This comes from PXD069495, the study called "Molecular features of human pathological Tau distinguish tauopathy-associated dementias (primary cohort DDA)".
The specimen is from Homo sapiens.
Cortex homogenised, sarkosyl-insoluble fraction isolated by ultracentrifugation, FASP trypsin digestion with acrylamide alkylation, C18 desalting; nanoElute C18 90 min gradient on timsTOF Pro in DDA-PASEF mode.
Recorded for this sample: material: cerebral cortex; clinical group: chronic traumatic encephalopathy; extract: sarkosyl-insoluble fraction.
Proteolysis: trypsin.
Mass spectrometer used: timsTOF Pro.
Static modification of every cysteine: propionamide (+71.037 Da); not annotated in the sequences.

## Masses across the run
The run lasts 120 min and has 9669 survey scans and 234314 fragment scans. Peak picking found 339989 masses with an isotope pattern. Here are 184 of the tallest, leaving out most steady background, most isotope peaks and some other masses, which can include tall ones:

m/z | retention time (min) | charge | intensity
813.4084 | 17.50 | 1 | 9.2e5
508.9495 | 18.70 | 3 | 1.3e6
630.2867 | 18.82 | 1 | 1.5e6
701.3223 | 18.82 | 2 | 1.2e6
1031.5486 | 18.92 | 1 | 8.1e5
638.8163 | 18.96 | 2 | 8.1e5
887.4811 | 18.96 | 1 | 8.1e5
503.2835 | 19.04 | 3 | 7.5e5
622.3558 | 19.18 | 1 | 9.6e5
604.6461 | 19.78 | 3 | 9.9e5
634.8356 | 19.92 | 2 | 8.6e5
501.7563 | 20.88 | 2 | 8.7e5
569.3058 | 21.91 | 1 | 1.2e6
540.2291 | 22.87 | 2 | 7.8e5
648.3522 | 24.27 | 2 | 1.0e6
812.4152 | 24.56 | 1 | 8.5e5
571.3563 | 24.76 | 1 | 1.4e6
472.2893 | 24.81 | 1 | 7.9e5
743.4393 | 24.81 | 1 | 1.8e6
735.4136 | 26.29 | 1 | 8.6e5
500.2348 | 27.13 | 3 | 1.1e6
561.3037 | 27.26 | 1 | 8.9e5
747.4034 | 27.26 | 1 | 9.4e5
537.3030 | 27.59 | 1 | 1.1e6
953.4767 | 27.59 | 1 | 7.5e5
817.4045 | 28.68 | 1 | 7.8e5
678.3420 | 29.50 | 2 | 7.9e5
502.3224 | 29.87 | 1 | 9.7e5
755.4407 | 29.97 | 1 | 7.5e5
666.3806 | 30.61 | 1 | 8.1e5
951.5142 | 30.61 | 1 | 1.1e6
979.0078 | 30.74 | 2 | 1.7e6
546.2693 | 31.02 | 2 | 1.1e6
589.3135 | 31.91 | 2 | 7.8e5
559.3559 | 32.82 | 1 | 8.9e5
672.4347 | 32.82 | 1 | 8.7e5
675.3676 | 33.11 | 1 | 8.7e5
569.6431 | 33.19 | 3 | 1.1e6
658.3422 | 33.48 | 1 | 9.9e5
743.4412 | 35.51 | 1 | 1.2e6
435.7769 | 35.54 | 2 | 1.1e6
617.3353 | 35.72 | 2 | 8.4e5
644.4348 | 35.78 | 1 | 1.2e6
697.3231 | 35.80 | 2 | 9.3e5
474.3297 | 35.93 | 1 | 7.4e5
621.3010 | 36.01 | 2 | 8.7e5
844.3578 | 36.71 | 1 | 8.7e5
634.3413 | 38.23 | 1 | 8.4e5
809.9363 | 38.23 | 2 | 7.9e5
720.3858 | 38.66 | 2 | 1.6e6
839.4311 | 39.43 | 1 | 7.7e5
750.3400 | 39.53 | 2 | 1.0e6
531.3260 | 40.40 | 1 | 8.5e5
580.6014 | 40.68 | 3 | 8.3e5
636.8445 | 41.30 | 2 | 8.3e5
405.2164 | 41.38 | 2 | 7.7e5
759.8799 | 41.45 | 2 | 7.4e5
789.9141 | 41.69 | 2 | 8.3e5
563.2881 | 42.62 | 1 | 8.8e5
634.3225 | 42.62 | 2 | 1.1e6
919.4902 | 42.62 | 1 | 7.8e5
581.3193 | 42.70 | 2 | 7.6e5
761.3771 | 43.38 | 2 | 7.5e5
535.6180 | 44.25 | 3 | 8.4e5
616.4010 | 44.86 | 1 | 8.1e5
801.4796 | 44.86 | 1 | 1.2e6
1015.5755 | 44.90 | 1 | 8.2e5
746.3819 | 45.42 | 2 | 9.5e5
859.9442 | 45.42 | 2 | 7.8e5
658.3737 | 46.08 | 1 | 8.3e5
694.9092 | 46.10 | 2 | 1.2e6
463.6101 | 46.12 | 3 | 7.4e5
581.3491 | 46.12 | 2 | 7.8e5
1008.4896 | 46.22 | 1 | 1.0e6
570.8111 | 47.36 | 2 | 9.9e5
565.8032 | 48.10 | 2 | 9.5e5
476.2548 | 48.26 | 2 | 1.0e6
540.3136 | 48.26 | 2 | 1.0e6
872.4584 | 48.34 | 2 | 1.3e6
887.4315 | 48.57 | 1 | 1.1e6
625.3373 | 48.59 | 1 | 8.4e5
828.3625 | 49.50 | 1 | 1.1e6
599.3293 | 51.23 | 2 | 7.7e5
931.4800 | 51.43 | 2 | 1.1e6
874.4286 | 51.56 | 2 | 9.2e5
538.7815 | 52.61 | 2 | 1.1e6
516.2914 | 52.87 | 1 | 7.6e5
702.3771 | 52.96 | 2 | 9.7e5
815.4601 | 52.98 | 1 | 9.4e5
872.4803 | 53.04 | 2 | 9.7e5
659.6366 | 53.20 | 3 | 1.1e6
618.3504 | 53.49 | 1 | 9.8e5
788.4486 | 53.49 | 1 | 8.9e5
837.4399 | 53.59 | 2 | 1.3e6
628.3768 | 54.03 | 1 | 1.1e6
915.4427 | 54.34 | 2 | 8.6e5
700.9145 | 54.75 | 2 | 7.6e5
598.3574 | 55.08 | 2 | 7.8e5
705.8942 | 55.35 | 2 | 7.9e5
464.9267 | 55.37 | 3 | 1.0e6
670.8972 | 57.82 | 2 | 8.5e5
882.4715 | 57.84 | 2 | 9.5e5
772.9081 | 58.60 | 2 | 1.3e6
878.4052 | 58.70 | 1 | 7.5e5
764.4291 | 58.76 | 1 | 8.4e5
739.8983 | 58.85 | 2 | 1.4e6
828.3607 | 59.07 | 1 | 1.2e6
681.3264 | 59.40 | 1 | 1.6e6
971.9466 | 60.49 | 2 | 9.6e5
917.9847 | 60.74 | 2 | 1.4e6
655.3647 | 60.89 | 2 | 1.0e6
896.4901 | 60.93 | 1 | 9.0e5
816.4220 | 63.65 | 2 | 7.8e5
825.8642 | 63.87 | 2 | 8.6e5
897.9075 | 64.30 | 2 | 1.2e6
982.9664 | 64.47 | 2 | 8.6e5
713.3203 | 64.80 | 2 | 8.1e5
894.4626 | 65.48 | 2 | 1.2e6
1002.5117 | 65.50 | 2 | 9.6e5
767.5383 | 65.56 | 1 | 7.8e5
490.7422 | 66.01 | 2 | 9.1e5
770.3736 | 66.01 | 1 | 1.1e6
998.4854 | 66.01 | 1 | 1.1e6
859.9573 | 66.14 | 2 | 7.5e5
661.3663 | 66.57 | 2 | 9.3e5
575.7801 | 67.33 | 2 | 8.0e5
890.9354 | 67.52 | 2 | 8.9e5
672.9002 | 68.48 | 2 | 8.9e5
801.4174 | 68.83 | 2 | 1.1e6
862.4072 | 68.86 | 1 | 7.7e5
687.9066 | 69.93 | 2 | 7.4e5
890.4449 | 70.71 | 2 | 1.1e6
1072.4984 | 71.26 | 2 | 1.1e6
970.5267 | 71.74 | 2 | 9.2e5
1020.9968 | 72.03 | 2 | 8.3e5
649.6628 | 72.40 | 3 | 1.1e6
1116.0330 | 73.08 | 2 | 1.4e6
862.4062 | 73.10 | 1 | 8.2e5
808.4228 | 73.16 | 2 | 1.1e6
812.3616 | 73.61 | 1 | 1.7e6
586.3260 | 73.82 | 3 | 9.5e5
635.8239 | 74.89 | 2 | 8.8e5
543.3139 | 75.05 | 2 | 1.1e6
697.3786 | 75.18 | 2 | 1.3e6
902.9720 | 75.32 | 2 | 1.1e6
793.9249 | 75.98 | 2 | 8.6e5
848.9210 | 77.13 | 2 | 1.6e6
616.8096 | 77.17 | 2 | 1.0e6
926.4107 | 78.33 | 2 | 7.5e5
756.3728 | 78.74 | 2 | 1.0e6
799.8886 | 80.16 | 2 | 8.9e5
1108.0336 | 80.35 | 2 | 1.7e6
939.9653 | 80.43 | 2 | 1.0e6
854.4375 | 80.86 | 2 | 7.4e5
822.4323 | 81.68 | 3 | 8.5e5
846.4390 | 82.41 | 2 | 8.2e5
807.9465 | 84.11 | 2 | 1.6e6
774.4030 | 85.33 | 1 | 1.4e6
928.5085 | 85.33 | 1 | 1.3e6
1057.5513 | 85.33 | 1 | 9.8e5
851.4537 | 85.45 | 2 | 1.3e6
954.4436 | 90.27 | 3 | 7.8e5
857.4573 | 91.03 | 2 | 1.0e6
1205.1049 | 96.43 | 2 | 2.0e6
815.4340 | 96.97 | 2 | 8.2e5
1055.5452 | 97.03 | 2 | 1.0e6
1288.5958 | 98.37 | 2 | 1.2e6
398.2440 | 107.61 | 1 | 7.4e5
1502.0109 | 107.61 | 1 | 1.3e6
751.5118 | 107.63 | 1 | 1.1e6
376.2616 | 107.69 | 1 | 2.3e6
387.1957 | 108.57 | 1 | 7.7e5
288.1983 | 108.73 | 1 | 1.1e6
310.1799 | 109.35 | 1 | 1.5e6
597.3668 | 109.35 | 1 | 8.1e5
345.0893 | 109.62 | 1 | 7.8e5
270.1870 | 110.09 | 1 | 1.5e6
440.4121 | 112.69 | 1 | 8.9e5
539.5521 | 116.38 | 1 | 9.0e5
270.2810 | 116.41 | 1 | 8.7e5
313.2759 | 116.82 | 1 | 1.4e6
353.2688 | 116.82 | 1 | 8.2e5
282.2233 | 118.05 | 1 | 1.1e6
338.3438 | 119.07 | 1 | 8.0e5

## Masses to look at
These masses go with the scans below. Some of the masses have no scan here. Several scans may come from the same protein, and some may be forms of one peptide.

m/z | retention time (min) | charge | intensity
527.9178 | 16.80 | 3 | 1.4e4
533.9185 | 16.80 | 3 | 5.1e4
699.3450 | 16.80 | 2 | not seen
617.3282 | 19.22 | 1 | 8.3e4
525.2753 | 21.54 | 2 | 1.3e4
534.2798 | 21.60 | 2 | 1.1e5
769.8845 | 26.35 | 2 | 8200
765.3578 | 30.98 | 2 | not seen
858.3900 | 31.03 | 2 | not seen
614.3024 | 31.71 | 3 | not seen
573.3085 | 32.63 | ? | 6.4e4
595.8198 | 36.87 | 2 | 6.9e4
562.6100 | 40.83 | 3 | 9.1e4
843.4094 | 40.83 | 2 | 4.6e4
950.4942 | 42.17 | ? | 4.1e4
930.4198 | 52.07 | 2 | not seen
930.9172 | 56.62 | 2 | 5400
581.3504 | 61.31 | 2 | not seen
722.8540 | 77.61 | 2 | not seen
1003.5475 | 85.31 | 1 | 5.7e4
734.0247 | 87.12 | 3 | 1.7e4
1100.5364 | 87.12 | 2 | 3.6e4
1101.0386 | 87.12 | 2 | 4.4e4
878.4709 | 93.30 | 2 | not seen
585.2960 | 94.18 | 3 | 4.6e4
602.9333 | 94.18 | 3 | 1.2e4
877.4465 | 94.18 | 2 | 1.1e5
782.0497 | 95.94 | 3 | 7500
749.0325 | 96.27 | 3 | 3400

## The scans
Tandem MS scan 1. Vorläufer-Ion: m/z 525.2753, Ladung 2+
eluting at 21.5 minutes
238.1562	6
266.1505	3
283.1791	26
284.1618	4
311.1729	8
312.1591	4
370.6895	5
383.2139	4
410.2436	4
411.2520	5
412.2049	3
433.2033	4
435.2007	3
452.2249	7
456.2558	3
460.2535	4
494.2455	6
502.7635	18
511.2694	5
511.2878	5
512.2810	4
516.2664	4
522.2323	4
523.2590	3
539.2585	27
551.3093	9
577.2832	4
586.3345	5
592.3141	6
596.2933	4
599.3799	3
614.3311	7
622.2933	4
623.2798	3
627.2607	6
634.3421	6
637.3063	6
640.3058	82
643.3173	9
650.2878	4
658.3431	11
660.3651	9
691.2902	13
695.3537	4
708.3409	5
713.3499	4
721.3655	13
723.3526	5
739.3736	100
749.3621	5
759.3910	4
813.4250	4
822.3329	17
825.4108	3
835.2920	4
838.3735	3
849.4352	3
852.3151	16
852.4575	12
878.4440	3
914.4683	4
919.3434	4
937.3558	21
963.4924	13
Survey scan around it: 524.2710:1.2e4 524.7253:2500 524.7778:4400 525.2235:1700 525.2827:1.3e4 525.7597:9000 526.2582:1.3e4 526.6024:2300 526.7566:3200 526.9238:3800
Putative peptide: NT(-18.01)IVTSYNR
Match confidence: 0.90
Protein: Aconitate hydratase, mitochondrial (ACO2, Q99798)
Labelled peaks: [(739.3736, "y6"), (640.3058, "y5"), (539.2585, "y4"), (283.1791, "a3"), (721.3655, "y6-18"), (852.4575, "y7"), (311.1729, "b3"), (452.2249, "y3"), (511.2878, "b5"), (516.2664, "p-18^2"), (522.2323, "y4-17"), (410.2436, "b4"), (622.2933, "y5-18"), (435.2007, "y3-17"), (623.2798, "y5-17")]

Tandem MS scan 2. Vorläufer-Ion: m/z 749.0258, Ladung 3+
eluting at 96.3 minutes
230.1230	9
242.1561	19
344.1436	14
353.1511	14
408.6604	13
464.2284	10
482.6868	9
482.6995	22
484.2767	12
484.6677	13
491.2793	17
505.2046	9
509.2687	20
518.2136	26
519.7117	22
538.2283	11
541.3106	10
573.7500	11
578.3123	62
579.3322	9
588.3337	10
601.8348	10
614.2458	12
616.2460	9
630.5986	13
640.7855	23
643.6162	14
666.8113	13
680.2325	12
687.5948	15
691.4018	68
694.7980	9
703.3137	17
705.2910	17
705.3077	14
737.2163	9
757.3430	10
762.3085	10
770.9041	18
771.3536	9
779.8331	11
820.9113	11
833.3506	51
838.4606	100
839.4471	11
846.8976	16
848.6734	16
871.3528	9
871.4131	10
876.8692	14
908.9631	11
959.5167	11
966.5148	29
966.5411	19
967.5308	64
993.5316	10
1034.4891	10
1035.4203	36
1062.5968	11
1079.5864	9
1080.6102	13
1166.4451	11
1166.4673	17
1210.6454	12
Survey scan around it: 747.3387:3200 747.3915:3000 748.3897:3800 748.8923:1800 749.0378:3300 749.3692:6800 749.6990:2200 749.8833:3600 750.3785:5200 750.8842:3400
Putative peptide: AM(+15.99)QDATAQMAMLQFISSGLSK
Match confidence: 0.90
Protein: Aconitate hydratase, mitochondrial (ACO2, Q99798)
Labelled peaks: [(838.4606, "y8"), (691.4018, "y7"), (578.3123, "y6"), (833.3506, "b8"), (1035.4203, "b10"), (966.5148, "y9"), (770.9041, "y14^2"), (705.2910, "b7"), (491.2793, "y5"), (1166.4673, "b11"), (1210.6454, "y11"), (1062.5968, "y10-17"), (616.2460, "b6-18")]

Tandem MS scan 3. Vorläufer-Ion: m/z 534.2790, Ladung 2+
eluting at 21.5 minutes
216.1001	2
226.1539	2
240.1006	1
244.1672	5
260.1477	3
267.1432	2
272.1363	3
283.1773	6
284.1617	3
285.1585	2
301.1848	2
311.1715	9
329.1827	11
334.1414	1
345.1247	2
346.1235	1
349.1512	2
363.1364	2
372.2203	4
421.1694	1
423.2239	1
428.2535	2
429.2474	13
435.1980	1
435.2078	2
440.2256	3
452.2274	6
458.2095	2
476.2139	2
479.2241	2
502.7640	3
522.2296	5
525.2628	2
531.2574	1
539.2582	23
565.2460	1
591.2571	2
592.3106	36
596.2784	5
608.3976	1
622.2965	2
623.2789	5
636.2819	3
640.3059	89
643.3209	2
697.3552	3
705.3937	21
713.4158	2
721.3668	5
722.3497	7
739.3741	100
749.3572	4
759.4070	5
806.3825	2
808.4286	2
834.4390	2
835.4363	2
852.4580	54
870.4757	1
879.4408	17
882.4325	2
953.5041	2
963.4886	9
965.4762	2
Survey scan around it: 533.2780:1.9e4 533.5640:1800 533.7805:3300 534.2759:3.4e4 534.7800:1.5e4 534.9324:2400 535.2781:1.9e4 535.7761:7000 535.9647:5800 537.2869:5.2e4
Relative to scan 1, this peptide measures about 18.01 Da heavier. The peaks in common include scan 1's y3, y4, y5, y6 and y7. Shifted by that mass: that scan's b3 to 329.1827, b4 to 428.2535.
Putative peptide: NTIVTSYNR
Match confidence: 0.99
Protein: Aconitate hydratase, mitochondrial (ACO2, Q99798)
Labelled peaks: [(739.3741, "y6"), (640.3059, "y5"), (852.4580, "y7"), (539.2582, "y4"), (329.1827, "b3"), (311.1715, "b3-18"), (722.3497, "y6-17"), (452.2274, "y3"), (721.3668, "y6-18"), (623.2789, "y5-17"), (522.2296, "y4-17"), (272.1363, "y2-17"), (622.2965, "y5-18"), (835.4363, "y7-17"), (216.1001, "b2"), (301.1848, "a3"), (953.5041, "y8"), (428.2535, "b4"), (435.1980, "y3-17")]

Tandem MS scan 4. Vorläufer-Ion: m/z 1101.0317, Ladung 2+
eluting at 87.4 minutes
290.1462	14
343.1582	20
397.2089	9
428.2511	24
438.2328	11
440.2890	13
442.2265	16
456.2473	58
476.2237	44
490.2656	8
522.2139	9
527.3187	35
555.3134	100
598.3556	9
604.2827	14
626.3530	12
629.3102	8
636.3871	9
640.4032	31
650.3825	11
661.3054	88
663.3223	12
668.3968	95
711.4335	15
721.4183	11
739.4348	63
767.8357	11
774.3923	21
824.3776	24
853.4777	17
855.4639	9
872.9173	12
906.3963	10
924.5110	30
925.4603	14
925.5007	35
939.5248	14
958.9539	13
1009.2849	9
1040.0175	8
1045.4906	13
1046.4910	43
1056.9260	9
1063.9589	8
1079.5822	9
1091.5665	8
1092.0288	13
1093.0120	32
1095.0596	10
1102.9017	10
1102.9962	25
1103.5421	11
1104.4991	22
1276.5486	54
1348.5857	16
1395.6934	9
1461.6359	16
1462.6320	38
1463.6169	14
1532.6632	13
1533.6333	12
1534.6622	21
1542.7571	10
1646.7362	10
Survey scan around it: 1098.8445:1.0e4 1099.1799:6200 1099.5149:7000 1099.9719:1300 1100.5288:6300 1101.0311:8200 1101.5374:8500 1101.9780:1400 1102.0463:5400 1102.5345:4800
Putative peptide: DLGGIVLANACGPCIGQWDR isolated at M+1
Match confidence: 0.30
Protein: Aconitate hydratase, mitochondrial (ACO2, Q99798), if the peptide is right
Labelled peaks: [(555.3134, "b6"), (668.3968, "b7"), (661.3054, "y5"), (739.4348, "b8"), (456.2473, "b5"), (1276.5486, "y10"), (476.2237, "y3"), (1046.4910, "y8+i"), (1462.6320, "y12+i"), (527.3187, "a6"), (640.4032, "a7"), (924.5110, "b10"), (428.2511, "a5"), (774.3923, "y6"), (343.1582, "b4"), (853.4777, "b9"), (1461.6359, "y12"), (604.2827, "y4"), (290.1462, "y2"), (1092.0288, "p-17^2"), (1045.4906, "y8"), (1532.6632, "y13"), (872.9173, "y15^2"), (438.2328, "b5-18"), (721.4183, "b8-18"), (650.3825, "b7-18")]

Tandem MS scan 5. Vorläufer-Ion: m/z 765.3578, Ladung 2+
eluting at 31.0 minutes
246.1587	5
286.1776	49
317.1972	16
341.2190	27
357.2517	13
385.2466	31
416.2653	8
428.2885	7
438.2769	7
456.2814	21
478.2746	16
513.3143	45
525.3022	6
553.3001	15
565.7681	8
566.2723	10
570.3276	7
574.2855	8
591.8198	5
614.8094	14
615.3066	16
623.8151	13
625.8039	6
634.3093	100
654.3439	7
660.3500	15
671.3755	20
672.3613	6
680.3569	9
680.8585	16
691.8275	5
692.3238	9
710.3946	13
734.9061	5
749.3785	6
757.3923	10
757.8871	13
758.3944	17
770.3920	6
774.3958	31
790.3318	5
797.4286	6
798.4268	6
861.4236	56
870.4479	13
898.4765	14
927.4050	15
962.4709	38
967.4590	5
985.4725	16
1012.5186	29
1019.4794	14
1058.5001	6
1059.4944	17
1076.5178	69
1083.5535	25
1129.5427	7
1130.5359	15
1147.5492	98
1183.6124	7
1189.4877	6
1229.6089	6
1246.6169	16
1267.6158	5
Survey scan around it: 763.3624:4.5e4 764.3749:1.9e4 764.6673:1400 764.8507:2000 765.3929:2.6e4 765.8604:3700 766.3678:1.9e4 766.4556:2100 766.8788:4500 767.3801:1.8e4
Putative peptide: FDPGQDTYQHPPK
Match confidence: 0.99
Protein: Aconitate hydratase, mitochondrial (ACO2, Q99798)
Labelled peaks: [(634.3093, "y11^2"), (341.2190, "y3"), (985.4725, "y8"), (478.2746, "y4"), (870.4479, "y7"), (692.3238, "y12^2+i"), (625.8039, "y11-17^2"), (1189.4877, "b10"), (691.8275, "y12^2"), (967.4590, "y8-18"), (1267.6158, "y11")]

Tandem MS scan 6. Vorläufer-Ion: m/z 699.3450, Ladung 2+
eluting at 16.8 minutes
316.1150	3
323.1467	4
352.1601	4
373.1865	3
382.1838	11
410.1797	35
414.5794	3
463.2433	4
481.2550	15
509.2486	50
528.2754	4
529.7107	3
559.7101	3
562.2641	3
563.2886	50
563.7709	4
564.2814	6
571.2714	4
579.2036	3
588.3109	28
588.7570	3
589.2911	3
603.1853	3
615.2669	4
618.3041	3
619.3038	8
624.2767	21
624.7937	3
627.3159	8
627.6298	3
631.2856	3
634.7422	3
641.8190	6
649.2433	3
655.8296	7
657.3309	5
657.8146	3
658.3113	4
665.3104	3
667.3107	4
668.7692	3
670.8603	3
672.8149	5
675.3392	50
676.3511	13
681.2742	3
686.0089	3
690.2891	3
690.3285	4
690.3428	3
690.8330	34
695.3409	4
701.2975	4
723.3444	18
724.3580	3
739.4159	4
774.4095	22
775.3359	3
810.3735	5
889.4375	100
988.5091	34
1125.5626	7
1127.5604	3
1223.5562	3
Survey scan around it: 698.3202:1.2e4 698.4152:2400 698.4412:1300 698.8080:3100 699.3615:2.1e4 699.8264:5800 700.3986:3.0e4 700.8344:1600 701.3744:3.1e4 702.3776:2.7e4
Putative peptide: SGQHVDVSPTSQR
Match confidence: 0.99
Protein: Aconitate hydratase, mitochondrial (ACO2, Q99798)
Labelled peaks: [(889.4375, "y8"), (675.3392, "y6"), (509.2486, "b5"), (563.2886, "y10^2"), (410.1797, "b4"), (988.5091, "y9"), (690.8330, "p-17^2"), (588.3109, "y5"), (774.4095, "y7"), (624.2767, "b6"), (723.3444, "b7"), (481.2550, "a5"), (382.1838, "a4"), (627.3159, "y11^2"), (1125.5626, "y10"), (655.8296, "y12^2"), (810.3735, "b8"), (657.3309, "y6-18"), (323.1467, "internal GQH"), (658.3113, "y6-17"), (352.1601, "internal HVD"), (618.3041, "y11-18^2"), (690.3428, "p-18^2"), (1223.5562, "b12"), (373.1865, "y3-17")]

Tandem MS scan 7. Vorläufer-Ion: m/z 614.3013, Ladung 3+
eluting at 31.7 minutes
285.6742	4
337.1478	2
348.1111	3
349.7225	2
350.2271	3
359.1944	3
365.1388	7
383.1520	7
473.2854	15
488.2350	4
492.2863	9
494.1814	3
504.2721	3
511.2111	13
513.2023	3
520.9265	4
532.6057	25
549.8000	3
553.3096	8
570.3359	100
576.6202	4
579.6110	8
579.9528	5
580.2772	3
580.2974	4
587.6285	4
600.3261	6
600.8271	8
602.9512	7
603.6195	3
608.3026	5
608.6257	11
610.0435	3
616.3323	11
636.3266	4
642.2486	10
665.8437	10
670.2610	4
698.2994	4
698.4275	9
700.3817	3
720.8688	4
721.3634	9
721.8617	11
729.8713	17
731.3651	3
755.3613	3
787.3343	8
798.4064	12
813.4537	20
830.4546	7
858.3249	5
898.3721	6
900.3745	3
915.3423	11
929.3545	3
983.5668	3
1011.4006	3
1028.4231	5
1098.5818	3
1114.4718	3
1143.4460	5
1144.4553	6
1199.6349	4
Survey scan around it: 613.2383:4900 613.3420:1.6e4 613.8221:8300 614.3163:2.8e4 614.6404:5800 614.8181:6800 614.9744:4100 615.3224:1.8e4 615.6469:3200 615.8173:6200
Putative peptide: NMHQMTDGLDKPGQIR
Match confidence: 0.99
Protein: Sodium- and chloride-dependent GABA transporter 1 (SLC6A1, P30531)
Labelled peaks: [(570.3359, "y5"), (532.6057, "y14^3"), (813.4537, "y7"), (729.8713, "y13^2"), (473.2854, "y4"), (511.2111, "b4"), (798.4064, "y14^2"), (608.6257, "p-17^3"), (915.3423, "b8"), (721.8617, "y13-17^2+i"), (642.2486, "b5"), (665.8437, "y12^2"), (721.3634, "y13-17^2"), (492.2863, "y9^2"), (698.4275, "y6"), (553.3096, "y5-17"), (600.8271, "y11^2+i"), (365.1388, "b3-18"), (383.1520, "b3"), (600.3261, "y11^2"), (1144.4553, "b10+i"), (608.3026, "p-18^3"), (1028.4231, "b9"), (1143.4460, "b10"), (858.3249, "b7"), (285.6742, "y5^2"), (720.8688, "y13-18^2"), (1199.6349, "y11"), (983.5668, "y9"), (549.8000, "y10^2"), (494.1814, "b4-17"), (1011.4006, "b9-17"), (1098.5818, "y10"), (349.7225, "y6^2")]

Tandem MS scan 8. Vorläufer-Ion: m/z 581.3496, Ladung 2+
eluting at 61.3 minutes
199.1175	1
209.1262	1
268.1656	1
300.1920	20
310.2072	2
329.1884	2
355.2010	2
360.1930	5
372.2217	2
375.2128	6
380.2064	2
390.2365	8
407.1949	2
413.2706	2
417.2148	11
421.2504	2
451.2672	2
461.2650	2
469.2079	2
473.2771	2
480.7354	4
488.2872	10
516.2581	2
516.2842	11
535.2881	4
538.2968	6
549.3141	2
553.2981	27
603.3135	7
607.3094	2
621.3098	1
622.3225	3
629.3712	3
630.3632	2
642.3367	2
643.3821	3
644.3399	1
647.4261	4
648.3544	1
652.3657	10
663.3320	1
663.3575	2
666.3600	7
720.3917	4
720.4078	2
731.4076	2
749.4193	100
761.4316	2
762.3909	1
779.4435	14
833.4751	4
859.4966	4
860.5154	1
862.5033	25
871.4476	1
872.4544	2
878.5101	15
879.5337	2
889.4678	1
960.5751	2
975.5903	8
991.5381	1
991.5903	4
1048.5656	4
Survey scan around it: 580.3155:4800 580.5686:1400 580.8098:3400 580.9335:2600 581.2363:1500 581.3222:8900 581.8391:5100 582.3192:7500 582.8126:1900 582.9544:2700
Putative peptide: SVLIPVYGVSK
Match confidence: 0.99
Protein: Rho-related BTB domain-containing protein 3 (RHOBTB3, O94955)
Labelled peaks: [(749.4193, "y7"), (553.2981, "y5"), (862.5033, "y8"), (300.1920, "b3"), (417.2148, "internal PVYG"), (516.2842, "internal PVYGV"), (652.3657, "y6"), (390.2365, "y4"), (975.5903, "y9"), (603.3135, "internal PVYGVS"), (375.2128, "y7^2"), (360.1930, "internal PVY"), (535.2881, "y5-18"), (731.4076, "y7-18"), (473.2771, "internal IPVY"), (407.1949, "internal YGVS"), (372.2217, "y4-18")]

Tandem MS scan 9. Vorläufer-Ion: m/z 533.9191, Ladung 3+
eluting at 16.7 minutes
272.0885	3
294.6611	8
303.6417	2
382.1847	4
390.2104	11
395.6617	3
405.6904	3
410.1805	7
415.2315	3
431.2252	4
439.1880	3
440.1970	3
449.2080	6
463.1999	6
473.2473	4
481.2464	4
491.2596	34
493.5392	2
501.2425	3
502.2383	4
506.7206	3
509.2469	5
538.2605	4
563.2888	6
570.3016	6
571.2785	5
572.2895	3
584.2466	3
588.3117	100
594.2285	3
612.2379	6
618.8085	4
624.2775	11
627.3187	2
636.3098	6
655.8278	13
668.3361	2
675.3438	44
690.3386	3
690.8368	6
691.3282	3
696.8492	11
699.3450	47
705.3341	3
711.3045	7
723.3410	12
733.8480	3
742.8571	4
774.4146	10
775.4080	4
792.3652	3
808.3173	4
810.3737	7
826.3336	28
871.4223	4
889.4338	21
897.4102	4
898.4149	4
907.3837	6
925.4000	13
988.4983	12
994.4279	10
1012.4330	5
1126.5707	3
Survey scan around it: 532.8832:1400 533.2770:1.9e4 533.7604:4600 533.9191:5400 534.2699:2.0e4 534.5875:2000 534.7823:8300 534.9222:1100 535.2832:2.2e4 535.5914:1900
Compared with scan 6, the neutral mass is about 202.06 Da heavier. Shared peaks include scan 6's y5, y6, y7, y8, y9, y10^2, y11^2 and y12^2. Moved by the same mass: scan 6's b4 to 612.2379 (b6 here), b5 to 711.3045 (b7 here), b6 to 826.3336 (b8 here), b7 to 925.4000 (b9 here), b8 to 1012.4330 (b10 here).
Putative peptide: DSSGQHVDVSPTSQR
Match confidence: 0.99
Protein: Aconitate hydratase, mitochondrial (ACO2, Q99798)
Labelled peaks: [(588.3117, "y5"), (699.3450, "y13^2"), (675.3438, "y6"), (491.2596, "y4"), (826.3336, "b8"), (889.4338, "y8"), (925.4000, "b9"), (655.8278, "y12^2"), (988.4983, "y9"), (390.2104, "y3"), (774.4146, "y7"), (994.4279, "b10-18"), (294.6611, "y5^2"), (711.3045, "b7"), (410.1805, "internal SGQH"), (570.3016, "y5-18"), (690.8368, "y13-17^2"), (612.2379, "b6"), (563.2888, "y10^2"), (463.1999, "b9^2"), (907.3837, "b9-18"), (1012.4330, "b10"), (571.2785, "y5-17"), (618.8085, "y11-17^2"), (742.8571, "y14^2"), (808.3173, "b8-18"), (898.4149, "a9+i"), (897.4102, "a9"), (871.4223, "y8-18"), (473.2473, "y4-18"), (594.2285, "b6-18"), (506.7206, "b10^2"), (584.2466, "a6"), (690.3386, "y13-18^2"), (272.0885, "b3-18"), (733.8480, "y14-18^2"), (627.3187, "y11^2")]

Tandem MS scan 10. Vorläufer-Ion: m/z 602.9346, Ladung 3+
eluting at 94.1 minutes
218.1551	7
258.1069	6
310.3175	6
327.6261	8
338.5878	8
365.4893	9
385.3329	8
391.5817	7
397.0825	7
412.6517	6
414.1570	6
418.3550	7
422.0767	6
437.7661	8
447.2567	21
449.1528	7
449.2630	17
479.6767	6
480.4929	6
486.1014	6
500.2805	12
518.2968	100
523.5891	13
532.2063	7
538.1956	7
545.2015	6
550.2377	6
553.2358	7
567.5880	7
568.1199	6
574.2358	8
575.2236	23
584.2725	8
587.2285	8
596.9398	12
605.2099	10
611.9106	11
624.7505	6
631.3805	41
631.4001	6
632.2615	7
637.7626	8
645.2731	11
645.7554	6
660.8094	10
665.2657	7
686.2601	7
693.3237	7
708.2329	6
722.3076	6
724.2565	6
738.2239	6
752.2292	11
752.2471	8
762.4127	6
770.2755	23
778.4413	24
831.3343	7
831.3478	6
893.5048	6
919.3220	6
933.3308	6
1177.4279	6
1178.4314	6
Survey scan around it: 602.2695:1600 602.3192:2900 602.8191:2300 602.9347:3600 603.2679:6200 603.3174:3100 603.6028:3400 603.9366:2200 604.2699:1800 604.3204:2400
Putative peptide: DINQEVYNFLATAGAK plus an iron(III) ion in place of three protons (+52.911 Da), site not determined
Match confidence: 0.40
Protein: Aconitate hydratase, mitochondrial (ACO2, Q99798), if the peptide is right
Labelled peaks: [(518.2968, "y6"), (631.3805, "y7"), (778.4413, "y8"), (447.2567, "y5"), (500.2805, "y6-18"), (596.9398, "p-18^3"), (752.2471, "b6")]

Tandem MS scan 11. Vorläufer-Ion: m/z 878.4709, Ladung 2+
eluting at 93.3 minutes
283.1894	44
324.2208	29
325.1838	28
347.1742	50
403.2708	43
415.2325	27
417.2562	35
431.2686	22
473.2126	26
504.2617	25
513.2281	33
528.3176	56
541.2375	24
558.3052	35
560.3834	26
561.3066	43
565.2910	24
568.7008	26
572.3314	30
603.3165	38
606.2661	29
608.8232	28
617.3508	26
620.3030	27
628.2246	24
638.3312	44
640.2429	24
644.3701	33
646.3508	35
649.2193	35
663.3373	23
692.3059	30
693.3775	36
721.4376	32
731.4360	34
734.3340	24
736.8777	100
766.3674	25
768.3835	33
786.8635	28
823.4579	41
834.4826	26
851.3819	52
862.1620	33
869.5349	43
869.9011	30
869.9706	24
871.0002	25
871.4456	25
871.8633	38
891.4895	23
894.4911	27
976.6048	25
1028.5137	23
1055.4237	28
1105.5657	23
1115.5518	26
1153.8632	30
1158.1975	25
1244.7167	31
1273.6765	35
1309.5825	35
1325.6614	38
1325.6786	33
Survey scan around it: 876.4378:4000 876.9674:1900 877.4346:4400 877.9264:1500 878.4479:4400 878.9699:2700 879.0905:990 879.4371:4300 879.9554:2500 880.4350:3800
Putative peptide: IGIFPISYVEFNSAAK
Match confidence: 0.90
Protein: E3 ubiquitin-protein ligase SH3RF1 (SH3RF1, Q7Z6J0)
Labelled peaks: [(736.8777, "y13^2"), (528.3176, "b5"), (403.2708, "a4"), (1325.6786, "y12"), (620.3030, "y6-17"), (1115.5518, "y10"), (766.3674, "y7"), (869.9706, "p-17^2"), (891.4895, "b8"), (663.3373, "y12^2"), (1028.5137, "y9"), (431.2686, "b4")]

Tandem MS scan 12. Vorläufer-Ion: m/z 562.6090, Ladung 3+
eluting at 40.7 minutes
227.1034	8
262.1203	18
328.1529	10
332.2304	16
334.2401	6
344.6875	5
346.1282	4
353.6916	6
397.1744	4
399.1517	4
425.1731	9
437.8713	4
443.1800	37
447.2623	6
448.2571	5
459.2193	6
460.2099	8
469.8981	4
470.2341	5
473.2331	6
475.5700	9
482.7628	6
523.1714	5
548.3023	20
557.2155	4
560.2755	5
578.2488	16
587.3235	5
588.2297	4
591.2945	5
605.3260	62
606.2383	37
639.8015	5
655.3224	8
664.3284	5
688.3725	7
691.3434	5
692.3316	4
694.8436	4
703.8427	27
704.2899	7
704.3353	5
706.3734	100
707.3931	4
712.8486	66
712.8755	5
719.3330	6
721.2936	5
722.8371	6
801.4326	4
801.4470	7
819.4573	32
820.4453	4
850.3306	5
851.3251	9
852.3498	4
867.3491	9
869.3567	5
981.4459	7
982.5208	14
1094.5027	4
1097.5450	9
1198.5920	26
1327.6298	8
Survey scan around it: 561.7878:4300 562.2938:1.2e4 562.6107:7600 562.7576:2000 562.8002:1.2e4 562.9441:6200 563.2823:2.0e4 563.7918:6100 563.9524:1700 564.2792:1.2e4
Putative peptide: FNPETDYLTGTDGKK
Match confidence: 0.99
Protein: Aconitate hydratase, mitochondrial (ACO2, Q99798)
Labelled peaks: [(706.3734, "y7"), (712.8486, "y13^2"), (605.3260, "y6"), (443.1800, "internal PETD"), (606.2383, "internal PETDY"), (819.4573, "y8"), (703.8427, "y13-18^2"), (1198.5920, "y11"), (548.3023, "y5"), (262.1203, "b2"), (332.2304, "y3"), (982.5208, "y9"), (328.1529, "internal PET"), (867.3491, "b7"), (475.5700, "y13^3"), (1097.5450, "y10"), (1327.6298, "y12"), (655.3224, "y12-18^2"), (227.1034, "internal PE"), (704.2899, "b6"), (688.3725, "y7-18"), (801.4470, "y8-18"), (447.2623, "y4"), (353.6916, "y7^2"), (482.7628, "y9-18^2"), (344.6875, "y7-18^2"), (587.3235, "y6-18"), (664.3284, "y12^2"), (704.3353, "y13-17^2"), (591.2945, "y11-17^2"), (850.3306, "b7-17")]

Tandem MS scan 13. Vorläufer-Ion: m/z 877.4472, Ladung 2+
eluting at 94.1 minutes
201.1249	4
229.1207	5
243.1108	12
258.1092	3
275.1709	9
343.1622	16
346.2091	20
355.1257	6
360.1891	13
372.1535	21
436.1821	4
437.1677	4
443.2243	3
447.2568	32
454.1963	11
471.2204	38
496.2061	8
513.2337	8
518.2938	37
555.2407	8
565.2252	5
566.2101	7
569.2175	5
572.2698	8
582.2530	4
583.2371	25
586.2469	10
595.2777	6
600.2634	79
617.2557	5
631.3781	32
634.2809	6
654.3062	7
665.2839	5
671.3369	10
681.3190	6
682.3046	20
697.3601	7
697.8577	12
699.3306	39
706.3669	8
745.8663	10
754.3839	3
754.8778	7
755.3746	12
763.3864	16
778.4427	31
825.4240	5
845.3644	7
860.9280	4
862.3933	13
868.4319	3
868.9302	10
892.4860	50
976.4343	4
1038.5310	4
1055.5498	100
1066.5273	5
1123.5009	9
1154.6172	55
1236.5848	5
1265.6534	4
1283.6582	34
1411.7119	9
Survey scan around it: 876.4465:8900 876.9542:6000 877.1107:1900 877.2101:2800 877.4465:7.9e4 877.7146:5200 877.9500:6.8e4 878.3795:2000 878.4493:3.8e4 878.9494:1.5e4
Putative peptide: DINQEVYNFLATAGAK
Match confidence: 0.99
Protein: Aconitate hydratase, mitochondrial (ACO2, Q99798)
Labelled peaks: [(1055.5498, "y10"), (600.2634, "b5"), (1154.6172, "y11"), (892.4860, "y9"), (699.3306, "b6"), (471.2204, "b4"), (518.2938, "y6"), (1283.6582, "y12"), (447.2568, "y5"), (631.3781, "y7"), (778.4427, "y8"), (583.2371, "b5-17"), (372.1535, "internal NQE"), (346.2091, "y4"), (682.3046, "b6-17"), (763.3864, "y14^2"), (343.1622, "b3"), (862.3933, "b7"), (697.8577, "y13-17^2"), (755.3746, "y14-17^2+i"), (243.1108, "internal NQ"), (454.1963, "b4-17"), (868.9302, "p-17^2"), (671.3369, "a6"), (275.1709, "y3"), (1411.7119, "y13"), (1123.5009, "b9"), (572.2698, "a5"), (706.3669, "y13^2"), (754.8778, "y14-17^2"), (697.3601, "y13-18^2"), (845.3644, "b7-17"), (681.3190, "b6-18"), (229.1207, "b2"), (1236.5848, "b10"), (201.1249, "a2"), (582.2530, "b5-18"), (1265.6534, "y12-18"), (1038.5310, "y10-17"), (976.4343, "b8"), (754.3839, "y14-18^2"), (258.1092, "internal QE"), (443.2243, "a4"), (868.4319, "p-18^2")]

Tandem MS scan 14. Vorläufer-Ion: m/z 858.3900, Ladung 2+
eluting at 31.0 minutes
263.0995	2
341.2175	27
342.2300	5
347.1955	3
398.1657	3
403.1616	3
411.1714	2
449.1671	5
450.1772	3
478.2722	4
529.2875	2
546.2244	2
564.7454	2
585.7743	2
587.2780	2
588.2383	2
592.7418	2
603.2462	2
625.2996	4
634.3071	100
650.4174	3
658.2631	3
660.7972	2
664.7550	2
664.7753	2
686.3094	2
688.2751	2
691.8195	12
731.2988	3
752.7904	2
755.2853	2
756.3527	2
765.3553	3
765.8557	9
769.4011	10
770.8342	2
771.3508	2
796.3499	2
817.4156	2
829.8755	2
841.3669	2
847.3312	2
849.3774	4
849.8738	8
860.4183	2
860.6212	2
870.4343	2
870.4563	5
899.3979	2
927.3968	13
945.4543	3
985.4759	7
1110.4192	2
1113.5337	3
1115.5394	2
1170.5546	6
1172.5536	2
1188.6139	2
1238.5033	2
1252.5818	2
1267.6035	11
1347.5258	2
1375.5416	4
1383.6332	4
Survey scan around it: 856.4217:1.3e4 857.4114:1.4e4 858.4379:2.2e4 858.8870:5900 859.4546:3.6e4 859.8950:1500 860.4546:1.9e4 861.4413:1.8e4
Against scan 5, this peptide measures about 186.06 Da heavier. Recurring here: scan 5's y3, y4, y7, y8, y11, y11^2 and y12^2. Shifted by that mass: scan 5's b10 to 1375.5416 (b12 here).
Putative peptide: GEFDPGQDTYQHPPK
Match confidence: 0.99
Protein: Aconitate hydratase, mitochondrial (ACO2, Q99798)
Labelled peaks: [(634.3071, "y11^2"), (341.2175, "y3"), (691.8195, "y12^2"), (1267.6035, "y11"), (769.4011, "y6"), (849.8738, "p-17^2"), (985.4759, "y8"), (1170.5546, "y10"), (870.4563, "y7"), (449.1671, "b4"), (478.2722, "y4"), (625.2996, "y11-18^2"), (849.3774, "p-18^2"), (1375.5416, "b12"), (731.2988, "b7"), (398.1657, "internal DPGQ"), (765.3553, "y13^2"), (1113.5337, "y9"), (688.2751, "b12^2"), (1238.5033, "b11"), (1110.4192, "b10"), (546.2244, "b5"), (603.2462, "b6"), (829.8755, "y14^2"), (585.7743, "y10^2"), (756.3527, "y13-18^2")]

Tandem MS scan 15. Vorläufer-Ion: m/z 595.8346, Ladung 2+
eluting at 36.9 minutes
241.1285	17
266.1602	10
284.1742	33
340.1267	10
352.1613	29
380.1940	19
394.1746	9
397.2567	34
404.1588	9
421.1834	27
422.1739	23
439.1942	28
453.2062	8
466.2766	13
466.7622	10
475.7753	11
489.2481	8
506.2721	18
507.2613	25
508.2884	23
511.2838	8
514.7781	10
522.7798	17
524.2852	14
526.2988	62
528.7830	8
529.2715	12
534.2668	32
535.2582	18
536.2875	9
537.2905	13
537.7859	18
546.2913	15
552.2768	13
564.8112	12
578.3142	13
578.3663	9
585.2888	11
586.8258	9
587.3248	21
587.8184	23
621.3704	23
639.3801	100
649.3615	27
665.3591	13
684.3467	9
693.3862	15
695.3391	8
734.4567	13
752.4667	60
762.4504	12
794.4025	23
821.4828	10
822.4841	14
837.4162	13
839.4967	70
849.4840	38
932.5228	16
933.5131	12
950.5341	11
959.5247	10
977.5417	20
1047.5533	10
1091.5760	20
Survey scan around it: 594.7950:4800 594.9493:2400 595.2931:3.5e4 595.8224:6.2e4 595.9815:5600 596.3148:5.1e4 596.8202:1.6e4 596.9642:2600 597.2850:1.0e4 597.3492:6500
Putative peptide: GVGLAAAVLSFW
Match confidence: 0.65
Protein: Sodium- and chloride-dependent GABA transporter 1 (SLC6A1, P30531), if the peptide is right
Labelled peaks: [(639.3801, "b8"), (839.4967, "b10"), (752.4667, "b9"), (534.2668, "y4-18"), (352.1613, "y2"), (439.1942, "y3"), (421.1834, "y3-18"), (621.3704, "b8-18"), (587.3248, "p-17^2"), (977.5417, "y9"), (552.2768, "y4"), (734.4567, "b9-18"), (959.5247, "y9-18"), (821.4828, "b10-18"), (586.8258, "p-18^2")]

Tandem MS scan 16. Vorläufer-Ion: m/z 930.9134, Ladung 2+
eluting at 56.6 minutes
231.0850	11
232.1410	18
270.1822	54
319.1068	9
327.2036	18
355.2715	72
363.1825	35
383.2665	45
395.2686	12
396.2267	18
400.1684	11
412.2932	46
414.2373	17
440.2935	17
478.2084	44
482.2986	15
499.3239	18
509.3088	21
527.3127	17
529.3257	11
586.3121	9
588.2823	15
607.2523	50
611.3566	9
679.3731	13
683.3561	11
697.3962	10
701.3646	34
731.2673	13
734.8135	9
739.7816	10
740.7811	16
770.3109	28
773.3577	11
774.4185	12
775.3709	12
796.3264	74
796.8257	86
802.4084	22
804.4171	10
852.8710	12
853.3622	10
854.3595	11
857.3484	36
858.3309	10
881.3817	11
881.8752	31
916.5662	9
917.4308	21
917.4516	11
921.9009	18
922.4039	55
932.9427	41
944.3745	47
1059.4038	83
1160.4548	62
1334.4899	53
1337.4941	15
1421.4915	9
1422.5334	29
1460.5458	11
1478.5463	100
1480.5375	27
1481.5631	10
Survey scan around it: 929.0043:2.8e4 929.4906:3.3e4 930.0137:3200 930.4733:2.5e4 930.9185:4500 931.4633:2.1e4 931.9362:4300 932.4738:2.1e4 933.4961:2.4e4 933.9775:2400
Putative peptide: VGLIGSCTN(+0.98)SSYEDMGR
Match confidence: 0.99
Protein: Aconitate hydratase, mitochondrial (ACO2, Q99798)
Labelled peaks: [(1478.5463, "y13"), (796.8257, "y14^2+i"), (1059.4038, "y9"), (796.3264, "y14^2"), (355.2715, "a4"), (1160.4548, "y10"), (922.4039, "p-17^2"), (270.1822, "b3"), (1334.4899, "y11"), (607.2523, "y5"), (944.3745, "y8"), (412.2932, "a5"), (383.2665, "b4"), (478.2084, "y4"), (857.3484, "y7"), (363.1825, "y3"), (701.3646, "b7"), (770.3109, "y6"), (802.4084, "b8"), (509.3088, "b6-18"), (917.4308, "b9"), (921.9009, "p-18^2"), (232.1410, "y2"), (499.3239, "a6"), (527.3127, "b6"), (440.2935, "b5"), (731.2673, "y13-17^2"), (774.4185, "a8"), (852.8710, "y15^2"), (881.3817, "y16^2"), (683.3561, "b7-18"), (1460.5458, "y13-18"), (739.7816, "y13^2"), (319.1068, "internal GSC")]

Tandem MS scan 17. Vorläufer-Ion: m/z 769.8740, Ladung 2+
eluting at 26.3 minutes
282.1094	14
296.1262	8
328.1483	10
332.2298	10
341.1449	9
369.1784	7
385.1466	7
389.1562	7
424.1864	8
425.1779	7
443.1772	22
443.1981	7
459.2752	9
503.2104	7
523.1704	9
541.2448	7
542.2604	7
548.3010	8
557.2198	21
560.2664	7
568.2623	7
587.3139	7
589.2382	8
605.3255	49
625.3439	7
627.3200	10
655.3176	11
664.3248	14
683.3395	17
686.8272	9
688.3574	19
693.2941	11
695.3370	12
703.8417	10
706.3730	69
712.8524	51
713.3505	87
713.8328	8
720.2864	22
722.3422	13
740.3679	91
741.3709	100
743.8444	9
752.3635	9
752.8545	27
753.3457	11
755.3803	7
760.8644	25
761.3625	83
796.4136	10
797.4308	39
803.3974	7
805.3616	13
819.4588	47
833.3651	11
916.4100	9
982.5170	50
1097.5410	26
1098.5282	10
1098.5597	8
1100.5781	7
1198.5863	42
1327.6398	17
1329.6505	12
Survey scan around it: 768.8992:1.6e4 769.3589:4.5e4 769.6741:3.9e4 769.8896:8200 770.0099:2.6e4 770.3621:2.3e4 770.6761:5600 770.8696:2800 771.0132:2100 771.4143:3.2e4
Relative to scan 12, the neutral mass is about 147.07 Da lighter. Shared peaks include that scan's y7, y8, y9, y10, y11, y12, y12^2 and y13^2. Moved by the same mass: that scan's b6 to 557.2198 (b5 here), b7 to 720.2864 (b6 here).
Putative peptide: NPETDYLTGTDGKK
Match confidence: 0.99
Protein: Aconitate hydratase, mitochondrial (ACO2, Q99798)
Labelled peaks: [(713.3505, "y13^2+i"), (761.3625, "p-17^2"), (706.3730, "y7"), (712.8524, "y13^2"), (982.5170, "y9"), (605.3255, "y6"), (819.4588, "y8"), (1198.5863, "y11"), (1097.5410, "y10"), (760.8644, "p-18^2"), (443.1772, "internal PETD"), (720.2864, "b6"), (557.2198, "b5"), (688.3574, "y7-18"), (1327.6398, "y12"), (664.3248, "y12^2"), (655.3176, "y12-18^2"), (833.3651, "b7"), (328.1483, "internal PET"), (332.2298, "y3"), (703.8417, "y13-18^2"), (916.4100, "b8-18"), (341.1449, "b3"), (548.3010, "y5"), (424.1864, "b4-18"), (587.3139, "y6-18")]

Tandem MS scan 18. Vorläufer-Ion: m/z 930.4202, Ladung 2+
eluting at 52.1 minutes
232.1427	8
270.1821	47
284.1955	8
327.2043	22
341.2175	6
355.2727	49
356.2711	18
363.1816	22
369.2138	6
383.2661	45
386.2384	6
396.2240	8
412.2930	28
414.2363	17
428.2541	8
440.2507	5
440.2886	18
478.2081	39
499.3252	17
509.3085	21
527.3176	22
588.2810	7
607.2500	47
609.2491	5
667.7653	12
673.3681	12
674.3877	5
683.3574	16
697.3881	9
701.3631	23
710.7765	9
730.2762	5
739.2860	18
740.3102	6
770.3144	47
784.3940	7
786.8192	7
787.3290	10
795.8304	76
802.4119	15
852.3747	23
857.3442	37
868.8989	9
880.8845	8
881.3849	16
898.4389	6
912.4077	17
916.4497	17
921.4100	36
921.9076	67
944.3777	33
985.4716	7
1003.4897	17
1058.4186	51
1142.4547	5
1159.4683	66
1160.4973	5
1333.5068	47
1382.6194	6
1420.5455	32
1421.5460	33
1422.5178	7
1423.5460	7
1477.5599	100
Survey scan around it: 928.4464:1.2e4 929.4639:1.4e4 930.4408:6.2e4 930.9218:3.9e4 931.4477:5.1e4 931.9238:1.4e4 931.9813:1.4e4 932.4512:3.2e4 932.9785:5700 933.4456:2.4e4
Compared with scan 16, this peptide measures about 0.99 Da lighter. The peaks in common include that scan's b8, y2, y3, y4, y5, y6, y7 and y8. Shifted by that mass: scan 16's b9 to 916.4497, y9 to 1058.4186, y10 to 1159.4683, y11 to 1333.5068, y13 to 1477.5599.
Putative peptide: VGLIGSCTNSSYEDMGR
Match confidence: 0.99
Protein: Aconitate hydratase, mitochondrial (ACO2, Q99798)
Labelled peaks: [(1477.5599, "y13"), (795.8304, "y14^2"), (921.9076, "p-17^2"), (1159.4683, "y10"), (1058.4186, "y9"), (355.2727, "a4"), (1333.5068, "y11"), (770.3144, "y6"), (607.2500, "y5"), (270.1821, "b3"), (383.2661, "b4"), (478.2081, "y4"), (857.3442, "y7"), (921.4100, "p-18^2"), (944.3777, "y8"), (1421.5460, "y12+i"), (1420.5455, "y12"), (412.2930, "a5"), (701.3631, "b7"), (852.3747, "y15^2"), (363.1816, "y3"), (527.3176, "b6"), (509.3085, "b6-18"), (739.2860, "y13^2"), (440.2886, "b5"), (916.4497, "b9"), (1003.4897, "b10"), (499.3252, "a6"), (683.3574, "b7-18"), (881.3849, "y16^2+i"), (802.4119, "b8"), (673.3681, "a7"), (710.7765, "y12^2"), (232.1427, "y2"), (880.8845, "y16^2"), (284.1955, "internal GLI"), (985.4716, "b10-18"), (786.8192, "y14-18^2"), (784.3940, "b8-18"), (898.4389, "b9-18"), (341.2175, "internal GLIG"), (1382.6194, "b13"), (1142.4547, "y10-17"), (730.2762, "y13-18^2")]

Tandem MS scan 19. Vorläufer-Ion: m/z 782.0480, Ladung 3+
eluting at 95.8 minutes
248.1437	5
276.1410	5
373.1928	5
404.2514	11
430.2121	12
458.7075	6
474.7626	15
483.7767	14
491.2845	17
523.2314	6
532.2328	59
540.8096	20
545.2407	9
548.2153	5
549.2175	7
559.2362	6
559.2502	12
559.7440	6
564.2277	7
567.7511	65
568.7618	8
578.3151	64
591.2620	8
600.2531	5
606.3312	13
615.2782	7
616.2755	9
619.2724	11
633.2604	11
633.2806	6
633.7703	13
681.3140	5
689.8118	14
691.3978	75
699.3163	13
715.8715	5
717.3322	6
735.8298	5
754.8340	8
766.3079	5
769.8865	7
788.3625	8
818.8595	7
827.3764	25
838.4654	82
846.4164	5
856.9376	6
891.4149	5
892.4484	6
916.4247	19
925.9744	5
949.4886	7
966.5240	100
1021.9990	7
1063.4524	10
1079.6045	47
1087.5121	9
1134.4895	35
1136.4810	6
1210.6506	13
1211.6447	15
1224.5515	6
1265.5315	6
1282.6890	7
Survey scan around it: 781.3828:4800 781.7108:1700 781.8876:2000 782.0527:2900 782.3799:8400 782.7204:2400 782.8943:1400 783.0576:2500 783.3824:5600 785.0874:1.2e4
Against scan 2, this peptide measures about 99.07 Da heavier. Shared peaks include scan 2's y5, y6, y7, y8, y9 and y11. Shifted by that mass: that scan's b10 to 1134.4895 (b11 here), b11 to 1265.5315 (b12 here).
Putative peptide: VAMQDATAQM(+15.99)AMLQFISSGLSK
Match confidence: 0.99
Protein: Aconitate hydratase, mitochondrial (ACO2, Q99798)
Labelled peaks: [(966.5240, "y9"), (838.4654, "y8"), (691.3978, "y7"), (578.3151, "y6"), (1079.6045, "y10"), (1134.4895, "b11"), (916.4247, "b9"), (491.2845, "y5"), (474.7626, "y9-18^2"), (1211.6447, "y11+i"), (1210.6506, "y11"), (699.3163, "b7-18"), (430.2121, "b4"), (404.2514, "y4"), (1063.4524, "b10"), (616.2755, "b6"), (545.2407, "b5"), (1087.5121, "y20^2"), (788.3625, "b8"), (949.4886, "y9-17"), (769.8865, "y14-18^2"), (1021.9990, "y19^2"), (1265.5315, "b12"), (717.3322, "b7"), (373.1928, "internal MLQ")]

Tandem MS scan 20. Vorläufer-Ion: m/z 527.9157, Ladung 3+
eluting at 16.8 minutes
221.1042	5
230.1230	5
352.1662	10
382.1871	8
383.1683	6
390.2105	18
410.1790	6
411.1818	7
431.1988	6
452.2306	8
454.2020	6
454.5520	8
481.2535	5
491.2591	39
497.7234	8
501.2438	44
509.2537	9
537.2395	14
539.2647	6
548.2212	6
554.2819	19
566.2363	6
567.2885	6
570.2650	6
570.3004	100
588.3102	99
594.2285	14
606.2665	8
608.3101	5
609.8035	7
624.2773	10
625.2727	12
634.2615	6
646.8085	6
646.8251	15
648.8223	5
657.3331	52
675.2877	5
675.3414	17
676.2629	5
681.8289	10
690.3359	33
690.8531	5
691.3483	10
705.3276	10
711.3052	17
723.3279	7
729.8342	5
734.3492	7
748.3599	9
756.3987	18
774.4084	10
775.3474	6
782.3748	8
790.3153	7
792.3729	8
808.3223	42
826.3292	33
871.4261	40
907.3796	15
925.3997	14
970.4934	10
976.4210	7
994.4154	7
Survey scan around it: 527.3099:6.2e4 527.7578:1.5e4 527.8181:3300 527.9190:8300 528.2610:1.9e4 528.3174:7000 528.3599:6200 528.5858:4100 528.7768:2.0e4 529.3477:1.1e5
Compared with scan 9, this peptide measures about 18.01 Da lighter. Shared peaks include that scan's b7, b8, b9, y3, y4 and y5. Shifted by that mass, divided by the ion's charge: that scan's b10 to 994.4154, b10^2 to 497.7234, y6 to 657.3331, y7 to 756.3987, y8 to 871.4261.
Putative peptide: DSSGQHVDVS(-18.01)PTSQR
Match confidence: 0.55
Alternatives: DSSGQHVD(-18.01)VSPTSQR (0.35)
The doubt is over which residue is modified.
Protein: Aconitate hydratase, mitochondrial (ACO2, Q99798)
Labelled peaks for the first candidate: [(570.3004, "y5-18"), (588.3102, "y5"), (657.3331, "y6"), (808.3223, "b8-18"), (871.4261, "y8"), (491.2591, "y4"), (826.3292, "b8"), (690.3359, "y13^2"), (554.2819, "y10^2"), (756.3987, "y7"), (390.2105, "y3"), (711.3052, "b7"), (646.8251, "y12^2"), (907.3796, "b9-18"), (925.3997, "b9"), (594.2285, "b6-18"), (537.2395, "b11-18^2"), (681.8289, "y13-17^2"), (970.4934, "y9"), (497.7234, "b10^2"), (994.4154, "b10"), (609.8035, "y11-17^2"), (976.4210, "b10-18"), (410.1790, "internal SGQH"), (454.2020, "b9-18^2")]

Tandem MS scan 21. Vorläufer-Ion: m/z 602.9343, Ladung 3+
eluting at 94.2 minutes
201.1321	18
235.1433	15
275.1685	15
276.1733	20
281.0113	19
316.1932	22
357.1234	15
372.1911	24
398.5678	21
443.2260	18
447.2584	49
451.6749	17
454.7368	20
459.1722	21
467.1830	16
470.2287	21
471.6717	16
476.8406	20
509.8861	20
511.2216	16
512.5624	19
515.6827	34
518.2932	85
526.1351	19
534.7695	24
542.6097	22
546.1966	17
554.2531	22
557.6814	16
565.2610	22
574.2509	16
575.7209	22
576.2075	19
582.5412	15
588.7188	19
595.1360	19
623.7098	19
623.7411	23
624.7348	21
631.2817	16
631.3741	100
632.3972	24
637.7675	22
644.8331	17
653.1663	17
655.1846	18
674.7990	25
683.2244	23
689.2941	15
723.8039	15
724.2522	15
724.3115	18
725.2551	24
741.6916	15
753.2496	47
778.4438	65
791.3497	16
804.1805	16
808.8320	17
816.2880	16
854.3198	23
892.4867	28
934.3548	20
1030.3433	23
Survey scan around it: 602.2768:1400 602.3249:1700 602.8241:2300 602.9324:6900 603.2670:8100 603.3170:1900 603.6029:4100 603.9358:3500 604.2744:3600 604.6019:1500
Putative peptide: DINQEVYNFLATAGAK + an iron(III) ion in place of three protons (+52.911 Da) (site open)
Match confidence: 0.40
Protein: Aconitate hydratase, mitochondrial (ACO2, Q99798), if the peptide is right
Labelled peaks: [(631.3741, "y7"), (518.2932, "y6"), (778.4438, "y8"), (447.2584, "y5"), (892.4867, "y9"), (316.1932, "y7^2"), (724.3115, "y13-17^2"), (653.1663, "b5"), (275.1685, "y3"), (723.8039, "y13-18^2")]

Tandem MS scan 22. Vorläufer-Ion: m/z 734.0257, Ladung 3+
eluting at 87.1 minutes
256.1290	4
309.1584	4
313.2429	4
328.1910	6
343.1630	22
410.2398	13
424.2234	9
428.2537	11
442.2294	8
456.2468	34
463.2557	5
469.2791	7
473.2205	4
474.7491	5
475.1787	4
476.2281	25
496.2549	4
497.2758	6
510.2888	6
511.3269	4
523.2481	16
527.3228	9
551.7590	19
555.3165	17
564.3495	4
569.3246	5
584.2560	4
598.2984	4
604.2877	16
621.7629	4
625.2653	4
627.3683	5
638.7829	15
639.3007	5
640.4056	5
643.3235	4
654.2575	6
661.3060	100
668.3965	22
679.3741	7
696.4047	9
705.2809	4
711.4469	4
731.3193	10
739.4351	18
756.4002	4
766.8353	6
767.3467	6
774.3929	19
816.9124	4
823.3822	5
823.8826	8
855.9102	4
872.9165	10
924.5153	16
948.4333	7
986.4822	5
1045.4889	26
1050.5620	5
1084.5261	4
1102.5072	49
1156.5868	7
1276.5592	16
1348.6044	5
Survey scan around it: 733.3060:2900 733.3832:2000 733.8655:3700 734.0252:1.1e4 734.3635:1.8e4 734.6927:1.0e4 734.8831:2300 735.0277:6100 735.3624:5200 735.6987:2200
Putative peptide: DLGGIVLANACGPCIGQWDR
Match confidence: 0.99
Protein: Aconitate hydratase, mitochondrial (ACO2, Q99798)
Labelled peaks: [(661.3060, "y5"), (1102.5072, "y9"), (456.2468, "b5"), (1045.4889, "y8"), (476.2281, "y3"), (343.1630, "b4"), (668.3965, "b7"), (551.7590, "y9^2"), (774.3929, "y6"), (739.4351, "b8"), (555.3165, "b6"), (604.2877, "y4"), (523.2481, "y8^2"), (1276.5592, "y10"), (924.5153, "b10"), (638.7829, "y10^2"), (428.2537, "a5"), (731.3193, "y12^2"), (872.9165, "y15^2"), (527.3228, "a6"), (823.8826, "y14^2+i"), (948.4333, "y7"), (766.8353, "y13^2"), (823.3822, "y14^2"), (986.4822, "y18^2"), (640.4056, "a7"), (473.2205, "internal CIGQ")]

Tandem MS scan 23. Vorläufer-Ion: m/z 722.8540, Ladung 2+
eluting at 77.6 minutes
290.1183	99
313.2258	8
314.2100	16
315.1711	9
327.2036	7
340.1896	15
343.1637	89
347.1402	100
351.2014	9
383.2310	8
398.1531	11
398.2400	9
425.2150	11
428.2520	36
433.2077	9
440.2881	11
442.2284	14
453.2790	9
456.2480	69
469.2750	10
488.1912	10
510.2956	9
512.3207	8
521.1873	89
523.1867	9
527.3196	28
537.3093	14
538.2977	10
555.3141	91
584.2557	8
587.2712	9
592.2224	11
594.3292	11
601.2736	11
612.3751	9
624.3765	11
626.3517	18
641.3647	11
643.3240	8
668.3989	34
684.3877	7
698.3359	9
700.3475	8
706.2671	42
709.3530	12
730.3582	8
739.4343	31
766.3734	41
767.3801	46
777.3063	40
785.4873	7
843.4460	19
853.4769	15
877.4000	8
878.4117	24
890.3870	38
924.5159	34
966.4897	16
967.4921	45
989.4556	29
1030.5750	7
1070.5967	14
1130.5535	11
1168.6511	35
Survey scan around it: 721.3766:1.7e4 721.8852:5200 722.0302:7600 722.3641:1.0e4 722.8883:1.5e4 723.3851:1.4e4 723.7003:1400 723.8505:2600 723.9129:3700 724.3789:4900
Compared with scan 22, this peptide measures about 755.36 Da lighter. The peaks in common include scan 22's b4, b5, b6, b7, b8 and b10. Moved by the same mass: that scan's y8 to 290.1183 (y2 here), y9 to 347.1402 (y3 here), y10 to 521.1873 (y4 here).
Putative peptide: DLGGIVLANACGPC
Match confidence: 0.99
Protein: Aconitate hydratase, mitochondrial (ACO2, Q99798)
Labelled peaks: [(347.1402, "y3"), (290.1183, "y2"), (555.3141, "b6"), (343.1637, "b4"), (521.1873, "y4"), (456.2480, "b5"), (706.2671, "y6"), (777.3063, "y7"), (890.3870, "y8"), (428.2520, "a5"), (924.5159, "b10"), (668.3989, "b7"), (739.4343, "b8"), (989.4556, "y9"), (527.3196, "a6"), (853.4769, "b9"), (537.3093, "b6-18"), (592.2224, "y5"), (398.2400, "internal VLAN"), (327.2036, "internal GGIV")]

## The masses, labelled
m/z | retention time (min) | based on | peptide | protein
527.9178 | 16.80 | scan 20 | DSSGQHVDVS(-18.01)PTSQR (site uncertain) | ACO2
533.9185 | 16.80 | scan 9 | DSSGQHVDVSPTSQR | ACO2
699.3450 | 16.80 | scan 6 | SGQHVDVSPTSQR | ACO2
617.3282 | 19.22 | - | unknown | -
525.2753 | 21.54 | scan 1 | NT(-18.01)IVTSYNR | ACO2
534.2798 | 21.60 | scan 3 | NTIVTSYNR | ACO2
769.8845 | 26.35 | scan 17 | NPETDYLTGTDGKK | ACO2
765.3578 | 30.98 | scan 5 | FDPGQDTYQHPPK | ACO2
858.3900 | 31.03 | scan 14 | GEFDPGQDTYQHPPK | ACO2
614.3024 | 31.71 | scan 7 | NMHQMTDGLDKPGQIR | SLC6A1
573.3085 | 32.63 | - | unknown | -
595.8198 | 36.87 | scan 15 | GVGLAAAVLSFW (uncertain) | SLC6A1, if the peptide is right
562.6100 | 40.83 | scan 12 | FNPETDYLTGTDGKK | ACO2
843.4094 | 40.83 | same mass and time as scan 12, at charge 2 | FNPETDYLTGTDGKK | ACO2
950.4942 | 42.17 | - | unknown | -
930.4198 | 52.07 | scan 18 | VGLIGSCTNSSYEDMGR | ACO2
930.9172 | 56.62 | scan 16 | VGLIGSCTN(+0.98)SSYEDMGR | ACO2
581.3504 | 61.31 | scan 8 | SVLIPVYGVSK | RHOBTB3
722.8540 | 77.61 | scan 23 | DLGGIVLANACGPC | ACO2
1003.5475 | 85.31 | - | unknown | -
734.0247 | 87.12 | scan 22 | DLGGIVLANACGPCIGQWDR | ACO2
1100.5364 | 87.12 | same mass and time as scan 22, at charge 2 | DLGGIVLANACGPCIGQWDR | ACO2
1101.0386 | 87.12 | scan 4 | DLGGIVLANACGPCIGQWDR isolated at M+1 (only a guess) | ACO2, if the peptide is right
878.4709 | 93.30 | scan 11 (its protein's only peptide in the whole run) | IGIFPISYVEFNSAAK | SH3RF1 (rests on one peptide)
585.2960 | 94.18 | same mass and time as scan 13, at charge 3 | DINQEVYNFLATAGAK | ACO2
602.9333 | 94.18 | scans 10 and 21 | DINQEVYNFLATAGAK plus an iron(III) ion in place of three protons (+52.911 Da), site not determined (only a guess) | ACO2, if the peptide is right
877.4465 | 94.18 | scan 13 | DINQEVYNFLATAGAK | ACO2
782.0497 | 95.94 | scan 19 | VAMQDATAQM(+15.99)AMLQFISSGLSK | ACO2
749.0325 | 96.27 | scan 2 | AM(+15.99)QDATAQMAMLQFISSGLSK | ACO2

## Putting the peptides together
- Scans 1, 2, 3, 5, 6, 9, 12, 13, 14, 16, 17, 18, 19, 20, 22 and 23: 13 peptides of Aconitate hydratase, mitochondrial (ACO2, Q99798). These scans cover residues 96-117, 145-160, 379-395, 438-457, 466-474, 507-521 and 535-564 of its 780 residues. Scans 4, 10 and 21 may belong here too.